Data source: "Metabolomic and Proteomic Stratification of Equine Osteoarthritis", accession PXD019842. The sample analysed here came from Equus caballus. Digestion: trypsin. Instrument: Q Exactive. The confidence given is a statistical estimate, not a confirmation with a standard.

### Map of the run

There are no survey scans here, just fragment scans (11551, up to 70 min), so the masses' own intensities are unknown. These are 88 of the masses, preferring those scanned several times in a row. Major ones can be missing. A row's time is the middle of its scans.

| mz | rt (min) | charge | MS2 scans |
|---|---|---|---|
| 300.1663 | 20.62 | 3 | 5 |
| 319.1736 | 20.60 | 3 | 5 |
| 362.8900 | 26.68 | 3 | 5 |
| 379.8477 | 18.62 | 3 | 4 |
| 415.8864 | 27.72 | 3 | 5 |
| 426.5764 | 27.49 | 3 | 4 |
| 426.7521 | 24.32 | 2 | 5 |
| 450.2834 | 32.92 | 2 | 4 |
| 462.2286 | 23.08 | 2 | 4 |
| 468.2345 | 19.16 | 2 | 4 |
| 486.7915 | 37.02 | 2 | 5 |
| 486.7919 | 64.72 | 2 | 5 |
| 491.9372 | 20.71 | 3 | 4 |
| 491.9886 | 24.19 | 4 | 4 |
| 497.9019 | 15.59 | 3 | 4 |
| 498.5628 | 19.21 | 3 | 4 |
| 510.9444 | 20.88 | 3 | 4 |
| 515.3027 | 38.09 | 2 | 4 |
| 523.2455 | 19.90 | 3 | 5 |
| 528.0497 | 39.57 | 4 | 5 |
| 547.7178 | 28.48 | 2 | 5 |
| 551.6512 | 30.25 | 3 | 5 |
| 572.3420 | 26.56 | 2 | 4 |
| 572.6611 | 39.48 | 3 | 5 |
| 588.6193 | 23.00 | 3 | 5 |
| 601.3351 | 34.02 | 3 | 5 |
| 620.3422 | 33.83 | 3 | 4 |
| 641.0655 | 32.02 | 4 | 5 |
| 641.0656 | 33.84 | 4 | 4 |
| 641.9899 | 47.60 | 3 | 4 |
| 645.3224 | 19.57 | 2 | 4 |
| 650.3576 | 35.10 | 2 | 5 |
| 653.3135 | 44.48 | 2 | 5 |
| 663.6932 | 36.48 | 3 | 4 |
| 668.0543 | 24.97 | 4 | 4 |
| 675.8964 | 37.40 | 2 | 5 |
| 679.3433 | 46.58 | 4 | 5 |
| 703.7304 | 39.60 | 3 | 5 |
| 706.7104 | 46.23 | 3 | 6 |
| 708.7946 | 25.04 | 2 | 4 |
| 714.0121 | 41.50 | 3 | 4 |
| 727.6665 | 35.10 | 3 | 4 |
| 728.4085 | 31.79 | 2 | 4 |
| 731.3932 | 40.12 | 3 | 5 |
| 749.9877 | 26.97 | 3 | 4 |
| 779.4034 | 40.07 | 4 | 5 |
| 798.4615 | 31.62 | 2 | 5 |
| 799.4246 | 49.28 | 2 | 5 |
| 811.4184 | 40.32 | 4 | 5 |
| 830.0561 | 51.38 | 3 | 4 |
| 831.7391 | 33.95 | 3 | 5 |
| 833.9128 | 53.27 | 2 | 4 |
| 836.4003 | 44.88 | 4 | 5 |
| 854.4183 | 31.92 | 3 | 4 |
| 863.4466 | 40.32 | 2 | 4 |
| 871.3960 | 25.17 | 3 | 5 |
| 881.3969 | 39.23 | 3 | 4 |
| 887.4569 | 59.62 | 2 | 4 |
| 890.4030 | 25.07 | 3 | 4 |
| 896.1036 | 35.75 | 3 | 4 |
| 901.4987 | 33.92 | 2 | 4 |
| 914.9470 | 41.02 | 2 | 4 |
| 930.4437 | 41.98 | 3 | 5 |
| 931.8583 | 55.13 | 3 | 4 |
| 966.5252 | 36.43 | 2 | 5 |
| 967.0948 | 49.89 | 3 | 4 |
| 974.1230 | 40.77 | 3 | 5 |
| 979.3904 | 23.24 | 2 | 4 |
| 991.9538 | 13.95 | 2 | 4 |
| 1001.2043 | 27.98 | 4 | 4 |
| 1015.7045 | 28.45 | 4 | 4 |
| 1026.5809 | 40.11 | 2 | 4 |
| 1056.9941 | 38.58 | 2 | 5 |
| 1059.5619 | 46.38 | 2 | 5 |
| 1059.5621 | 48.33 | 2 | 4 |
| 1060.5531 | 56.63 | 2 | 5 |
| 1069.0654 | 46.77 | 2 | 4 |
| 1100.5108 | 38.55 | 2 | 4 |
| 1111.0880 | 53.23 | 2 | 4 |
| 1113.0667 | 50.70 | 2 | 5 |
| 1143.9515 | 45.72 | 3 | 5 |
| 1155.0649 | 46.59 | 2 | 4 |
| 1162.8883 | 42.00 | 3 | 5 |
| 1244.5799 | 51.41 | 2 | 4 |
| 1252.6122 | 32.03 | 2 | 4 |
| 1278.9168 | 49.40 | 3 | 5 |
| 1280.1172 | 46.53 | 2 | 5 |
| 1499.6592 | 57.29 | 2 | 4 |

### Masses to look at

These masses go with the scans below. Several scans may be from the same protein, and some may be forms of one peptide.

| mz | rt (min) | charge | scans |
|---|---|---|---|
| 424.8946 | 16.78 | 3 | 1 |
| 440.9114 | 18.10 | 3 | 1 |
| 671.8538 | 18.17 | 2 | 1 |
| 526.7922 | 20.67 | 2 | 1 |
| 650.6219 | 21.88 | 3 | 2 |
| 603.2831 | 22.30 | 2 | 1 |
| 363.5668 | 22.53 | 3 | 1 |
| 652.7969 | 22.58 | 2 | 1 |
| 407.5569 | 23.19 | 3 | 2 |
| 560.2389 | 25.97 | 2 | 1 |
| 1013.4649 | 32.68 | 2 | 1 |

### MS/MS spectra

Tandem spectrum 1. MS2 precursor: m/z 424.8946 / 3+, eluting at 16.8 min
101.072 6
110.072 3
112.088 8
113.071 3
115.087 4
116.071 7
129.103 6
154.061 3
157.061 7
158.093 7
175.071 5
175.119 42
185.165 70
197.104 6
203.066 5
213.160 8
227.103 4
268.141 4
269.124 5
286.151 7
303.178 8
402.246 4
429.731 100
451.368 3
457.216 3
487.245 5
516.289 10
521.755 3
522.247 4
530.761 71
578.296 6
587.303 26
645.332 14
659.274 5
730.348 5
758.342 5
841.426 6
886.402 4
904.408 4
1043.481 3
Best hit: VISDGRENVQR
Probability: 75%
Next best: none of these, probability 25%
Peaks accounted for: 101.072 -> Imm-Q; 112.088 -> Imm-R-NH3; 158.093 -> y1-NH3+; 175.071 -> int. SD-CO; 175.119 -> y1+; 185.165 -> a2+; 203.066 -> int. SD; 213.160 -> b2+; 286.151 -> y2-NH3+; 303.178 -> y2+; 402.246 -> y3+; 429.731 -> y7++; 457.216 -> int. GREN; 487.245 -> y8++; 516.289 -> y4+; 521.755 -> y9-H2O++; 522.247 -> y9-NH3++; 530.761 -> y9++; 578.296 -> y10-H2O++; 587.303 -> y10++; 645.332 -> y5+; 841.426 -> y7-NH3+; 1043.481 -> y9-NH3+

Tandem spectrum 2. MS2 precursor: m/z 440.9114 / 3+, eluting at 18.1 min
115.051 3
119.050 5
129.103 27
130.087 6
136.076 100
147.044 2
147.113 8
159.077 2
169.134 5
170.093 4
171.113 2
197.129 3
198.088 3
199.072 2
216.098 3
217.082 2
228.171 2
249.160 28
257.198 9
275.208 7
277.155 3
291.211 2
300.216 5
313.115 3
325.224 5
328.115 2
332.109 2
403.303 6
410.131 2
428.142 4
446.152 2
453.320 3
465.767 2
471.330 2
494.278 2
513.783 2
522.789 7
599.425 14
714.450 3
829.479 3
Best hit: YLGGTDDPVKKK
Probability: 99%
Next best: none in contention
Protein: Carboxylic ester hydrolase (LOC100050685, A0A9L0SFT5) (or a close relative)
Peaks accounted for: 115.051 -> int. GG; 129.103 -> y1-H2O+; 130.087 -> y1-NH3+; 136.076 -> Imm-Y; 147.113 -> y1+; 159.077 -> int. GT; 169.134 -> int. PV-CO; 171.113 -> int. LG; 197.129 -> int. PV; 198.088 -> int. GGT-H2O; 199.072 -> int. TD-H2O; 216.098 -> int. GGT; 217.082 -> int. TD; 228.171 -> int. VK; 249.160 -> a2+; 257.198 -> y2-H2O+; 275.208 -> y2+; 277.155 -> b2+; 300.216 -> y5++; 325.224 -> int. PVK; 328.115 -> int. DDP; 332.109 -> int. TDD; 403.303 -> y3+; 453.320 -> int. PVKK; 465.767 -> y8++; 494.278 -> y9++; 513.783 -> y10-H2O++; 522.789 -> y10++; 599.425 -> y5+; 714.450 -> y6+; 829.479 -> y7+

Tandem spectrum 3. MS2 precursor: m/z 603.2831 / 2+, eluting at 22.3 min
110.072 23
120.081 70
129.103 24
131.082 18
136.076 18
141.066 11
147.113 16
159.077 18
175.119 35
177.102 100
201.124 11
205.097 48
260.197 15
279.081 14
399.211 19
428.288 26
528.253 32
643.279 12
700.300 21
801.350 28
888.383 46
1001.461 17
Best hit: GFLSTGDEHSR
Probability: 99%
Next best: none in contention
Protein: Carboxylic ester hydrolase (LOC100050685, A0A9L0SFT5)
Peaks accounted for: 110.072 -> Imm-H; 120.081 -> Imm-F; 131.082 -> int. TG-CO; 141.066 -> int. TG-H2O; 159.077 -> int. TG; 175.119 -> y1+; 177.102 -> a2+; 201.124 -> int. LS; 205.097 -> b2+; 399.211 -> y3+; 528.253 -> y4+; 643.279 -> y5+; 700.300 -> y6+; 801.350 -> y7+; 888.383 -> y8+; 1001.461 -> y9+

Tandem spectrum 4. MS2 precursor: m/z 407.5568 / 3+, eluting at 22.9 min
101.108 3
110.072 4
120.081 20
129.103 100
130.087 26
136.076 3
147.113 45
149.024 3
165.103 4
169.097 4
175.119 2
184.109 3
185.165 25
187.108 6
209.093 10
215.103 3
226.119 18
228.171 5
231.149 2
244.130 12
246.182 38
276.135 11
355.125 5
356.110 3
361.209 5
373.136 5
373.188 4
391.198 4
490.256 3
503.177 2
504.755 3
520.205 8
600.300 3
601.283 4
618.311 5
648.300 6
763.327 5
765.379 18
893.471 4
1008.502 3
Best hit: LVDKFQEDVK
Probability: 99%
Next best: none in contention
Protein: Serpin family A member 1 (SERPINA1, A0A5F5PRE7)
Peaks accounted for: 101.108 -> Imm-K; 120.081 -> Imm-F; 129.103 -> y1-H2O+; 130.087 -> y1-NH3+; 147.113 -> y1+; 185.165 -> a2+; 187.108 -> int. VD-CO; 215.103 -> int. VD; 228.171 -> y2-H2O+; 244.130 -> int. DK; 246.182 -> y2+; 276.135 -> int. FQ; 355.125 -> int. QED-H2O; 361.209 -> y3+; 373.136 -> int. QED; 391.198 -> int. DKF; 490.256 -> y4+; 504.755 -> y8++; 520.205 -> int. FQED; 600.300 -> y5-H2O+; 601.283 -> y5-NH3+; 618.311 -> y5+; 765.379 -> y6+; 893.471 -> y7+; 1008.502 -> y8+

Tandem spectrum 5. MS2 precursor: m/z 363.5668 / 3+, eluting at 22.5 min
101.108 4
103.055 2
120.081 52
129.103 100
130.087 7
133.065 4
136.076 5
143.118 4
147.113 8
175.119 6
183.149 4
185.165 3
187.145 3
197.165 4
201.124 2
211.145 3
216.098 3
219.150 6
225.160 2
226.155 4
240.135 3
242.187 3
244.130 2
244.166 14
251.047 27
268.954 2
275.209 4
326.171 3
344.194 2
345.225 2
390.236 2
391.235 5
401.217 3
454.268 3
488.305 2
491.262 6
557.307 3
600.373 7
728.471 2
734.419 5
Best hit: KLILLGFER
Probability: 30%
Next best: FVIKPIDKK selected as M+1, probability 15%; none of these, probability 55%
More than one sequence is compatible with the scan.
Protein: Unconventional myosin-VIIb (MYO7B, A0A5F5PGA0), if the peptide is right
Peaks accounted for, assuming the first: 101.108 -> a1+; 120.081 -> Imm-F; 175.119 -> y1+; 225.160 -> b2-NH3+; 242.187 -> b2+; 734.419 -> y6+

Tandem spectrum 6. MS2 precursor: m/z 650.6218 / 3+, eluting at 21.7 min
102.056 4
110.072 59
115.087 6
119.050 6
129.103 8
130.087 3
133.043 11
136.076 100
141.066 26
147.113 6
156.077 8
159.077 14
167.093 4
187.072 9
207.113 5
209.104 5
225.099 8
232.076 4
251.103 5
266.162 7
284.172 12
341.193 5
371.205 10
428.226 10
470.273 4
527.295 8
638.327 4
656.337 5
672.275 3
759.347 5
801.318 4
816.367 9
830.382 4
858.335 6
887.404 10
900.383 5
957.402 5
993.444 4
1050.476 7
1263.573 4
Best hit: ADYEAHNVYAC(cam)E(cam)VSHK
Probability: 40%
Next best: ADYEAHNVYAC(cam)EVSH(cam)K, probability 30%; none of these, probability 30%
The doubt is over which residue is modified.
Protein: Ig-like domain-containing protein (A0A3Q2LJM7), if the peptide is right
Peaks accounted for, assuming the first: 102.056 -> Imm-E; 110.072 -> Imm-H; 129.103 -> y1-H2O+; 130.087 -> y1-NH3+; 133.043 -> Imm-C(cam); 136.076 -> Imm-Y; 147.113 -> y1+; 159.077 -> a2+; 187.072 -> b2+; 209.104 -> int. AH; 225.099 -> int. SH; 232.076 -> int. AC(cam); 266.162 -> y2-H2O+; 284.172 -> y2+; 371.205 -> y3+; 470.273 -> y4+; 638.327 -> y5-H2O+; 656.337 -> y5+; 801.318 -> b7+; 816.367 -> y6+; 887.404 -> y7+; 900.383 -> b8+; 1050.476 -> y8+; 1263.573 -> y10+

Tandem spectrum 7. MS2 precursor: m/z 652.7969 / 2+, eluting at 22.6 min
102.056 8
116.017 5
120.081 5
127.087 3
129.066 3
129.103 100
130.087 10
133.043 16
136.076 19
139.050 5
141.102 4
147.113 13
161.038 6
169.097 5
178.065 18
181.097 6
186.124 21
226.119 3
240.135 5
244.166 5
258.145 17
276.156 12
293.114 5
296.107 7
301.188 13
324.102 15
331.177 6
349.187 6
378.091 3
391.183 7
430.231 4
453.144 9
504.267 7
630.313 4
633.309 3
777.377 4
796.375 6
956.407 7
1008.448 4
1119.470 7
Best hit: GKYC(cam)YELDEK
Probability: 99%
Next best: none in contention
Protein: Vitronectin (VTN, F6V881)
Peaks accounted for: 102.056 -> Imm-E; 129.103 -> y1-H2O+; 130.087 -> y1-NH3+; 133.043 -> Imm-C(cam); 136.076 -> Imm-Y; 147.113 -> y1+; 169.097 -> b2-NH3+; 186.124 -> b2+; 258.145 -> y2-H2O+; 276.156 -> y2+; 331.177 -> b3-H2O+; 349.187 -> b3+; 391.183 -> y3+; 453.144 -> int. C(cam)YE; 504.267 -> y4+; 633.309 -> y5+; 796.375 -> y6+; 956.407 -> y7+; 1119.470 -> y8+
Probable co-eluting peptide: C(cam)C(cam)GAEDKEAC(cam)FAEEGPK, 3+, precursor 653.26. Ions: 244.166 -> y2+; 301.188 -> y3+; 378.091 -> b3+; 430.231 -> y4+; 630.313 -> y6+; 777.377 -> y7+; 1008.448 -> y9+

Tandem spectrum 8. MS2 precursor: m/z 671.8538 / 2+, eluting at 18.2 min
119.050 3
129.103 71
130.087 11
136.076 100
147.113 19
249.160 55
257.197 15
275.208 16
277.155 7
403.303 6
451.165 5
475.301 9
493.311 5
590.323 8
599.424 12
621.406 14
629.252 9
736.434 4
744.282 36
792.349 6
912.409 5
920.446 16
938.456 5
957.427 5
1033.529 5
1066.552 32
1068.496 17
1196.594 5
Relative to scan 2, this peptide measures about 21.98 Da heavier. Recurring here: scan 2's b2+, y1+, y2+, y3+ and y5+. Shifted by that mass: that scan's y6+ to 736.434.
Best hit: YLGGTDDPVKKK, carrying a sodium ion in place of a proton (+21.982 Da) at an undetermined site
Probability: 90%
Next best: none in contention
Protein: Carboxylic ester hydrolase (LOC100050685, A0A9L0SFT5) (or a close relative)
Peaks accounted for: 129.103 -> y1-H2O+; 130.087 -> y1-NH3+; 136.076 -> Imm-Y; 147.113 -> y1+; 249.160 -> a2+; 257.197 -> y2-H2O+; 275.208 -> y2+; 277.155 -> b2+; 403.303 -> y3+; 590.323 -> y11++; 599.424 -> y5+; 736.434 -> y6+; 744.282 -> b7+; 1066.552 -> y10+; 1068.496 -> b10+; 1196.594 -> b11+

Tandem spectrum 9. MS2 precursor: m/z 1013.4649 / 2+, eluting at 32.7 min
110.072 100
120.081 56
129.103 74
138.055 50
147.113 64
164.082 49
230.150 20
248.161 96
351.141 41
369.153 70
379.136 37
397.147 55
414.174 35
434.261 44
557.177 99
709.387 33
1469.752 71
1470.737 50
Best hit: N(deam)GSHC(cam)PDKFC(cam)LFQSVTK
Probability: 90%
Next best: none in contention
Protein: a variant or close relative of Serotransferrin (TF, P27425)
Peaks accounted for: 110.072 -> Imm-H; 120.081 -> Imm-F; 129.103 -> y1-H2O+; 147.113 -> y1+; 230.150 -> y2-H2O+; 248.161 -> y2+; 369.153 -> a4+; 379.136 -> b4-H2O+; 397.147 -> b4+; 434.261 -> y4+; 557.177 -> b5+; 709.387 -> y6+; 1469.752 -> y12+

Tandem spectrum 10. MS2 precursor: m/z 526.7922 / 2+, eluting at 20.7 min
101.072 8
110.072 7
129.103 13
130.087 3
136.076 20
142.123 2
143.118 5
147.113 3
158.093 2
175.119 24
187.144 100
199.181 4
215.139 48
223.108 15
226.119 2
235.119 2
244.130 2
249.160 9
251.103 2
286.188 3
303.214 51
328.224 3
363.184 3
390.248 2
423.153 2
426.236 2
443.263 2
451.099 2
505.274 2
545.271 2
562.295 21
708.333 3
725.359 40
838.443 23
Best hit: TLIYGN(deam)SKR
Probability: 98%
Next best: none in contention
Protein: a variant or close relative of Immmunoglobulin lambda light chain variable region (IGL, A0A0A1E6K4)
Peaks accounted for: 136.076 -> Imm-Y; 158.093 -> y1-NH3+; 175.119 -> y1+; 187.144 -> a2+; 215.139 -> b2+; 286.188 -> y2-NH3+; 303.214 -> y2+; 328.224 -> b3+; 363.184 -> y6++; 390.248 -> y3+; 423.153 -> int. YGN(deam)S; 505.274 -> y4+; 545.271 -> y5-NH3+; 562.295 -> y5+; 708.333 -> y6-NH3+; 725.359 -> y6+; 838.443 -> y7+

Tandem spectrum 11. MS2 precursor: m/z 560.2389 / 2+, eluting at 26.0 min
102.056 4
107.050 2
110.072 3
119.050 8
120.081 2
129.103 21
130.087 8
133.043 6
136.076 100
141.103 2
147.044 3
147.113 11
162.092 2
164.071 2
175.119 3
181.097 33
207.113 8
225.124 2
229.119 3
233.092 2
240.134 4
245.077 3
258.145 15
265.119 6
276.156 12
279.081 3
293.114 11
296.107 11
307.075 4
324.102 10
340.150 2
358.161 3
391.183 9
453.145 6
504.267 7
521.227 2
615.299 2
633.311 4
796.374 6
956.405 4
Relative to scan 7, the neutral mass is about 185.12 Da lighter. Recurring here: that scan's y1+, y2+, y3+, y4+, y5+, y6+ and y7+.
Best hit: YC(cam)YELDEK
Probability: 99%
Next best: none in contention
Protein: Vitronectin (VTN, F6V881)
Peaks accounted for: 102.056 -> Imm-E; 129.103 -> y1-H2O+; 130.087 -> y1-NH3+; 133.043 -> Imm-C(cam); 136.076 -> Imm-Y; 147.113 -> y1+; 229.119 -> int. LD; 245.077 -> int. DE; 258.145 -> y2-H2O+; 265.119 -> int. YE-CO; 276.156 -> y2+; 293.114 -> int. YE; 296.107 -> a2+; 324.102 -> b2+; 340.150 -> int. ELD-H2O; 358.161 -> int. ELD; 391.183 -> y3+; 453.145 -> int. C(cam)YE; 504.267 -> y4+; 521.227 -> int. YELD; 615.299 -> y5-H2O+; 633.311 -> y5+; 796.374 -> y6+; 956.405 -> y7+

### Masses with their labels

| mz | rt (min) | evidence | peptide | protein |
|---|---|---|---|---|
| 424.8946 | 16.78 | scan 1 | VISDGRENVQR (uncertain) | - |
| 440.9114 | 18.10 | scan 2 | YLGGTDDPVKKK | Carboxylic ester hydrolase (A0A9L0SFT5) (or a close relative) |
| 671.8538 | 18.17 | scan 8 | YLGGTDDPVKKK with a sodium ion in place of a proton (+21.982 Da); the site is not settled | Carboxylic ester hydrolase (A0A9L0SFT5) (or a close relative) |
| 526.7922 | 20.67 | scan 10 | TLIYGN(deam)SKR | a variant or close relative of IGL |
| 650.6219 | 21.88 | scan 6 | ADYEAHNVYAC(cam)E(cam)VSHK (only a guess) | Ig-like domain-containing protein (A0A3Q2LJM7), if the peptide is right |
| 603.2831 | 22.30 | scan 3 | GFLSTGDEHSR | Carboxylic ester hydrolase (A0A9L0SFT5) |
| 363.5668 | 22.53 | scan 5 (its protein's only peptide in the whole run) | KLILLGFER (only a guess) | MYO7B, if the peptide is right (rests on one peptide) |
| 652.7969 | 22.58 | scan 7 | GKYC(cam)YELDEK | VTN |
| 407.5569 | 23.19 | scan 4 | LVDKFQEDVK | SERPINA1 |
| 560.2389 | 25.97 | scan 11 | YC(cam)YELDEK | VTN |
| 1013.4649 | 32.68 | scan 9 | N(deam)GSHC(cam)PDKFC(cam)LFQSVTK | a variant or close relative of TF |

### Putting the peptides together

- Scans 2, 3 and 8: 2 peptides of Carboxylic ester hydrolase (LOC100050685, A0A9L0SFT5). These scans cover residues 177-187 and 389-400 of its 550 residues. 1 of the peptides could also come from a close relative.
- Scans 7 and 11: 2 peptides of Vitronectin (VTN, F6V881). These scans cover residues 181-190 of its 485 residues.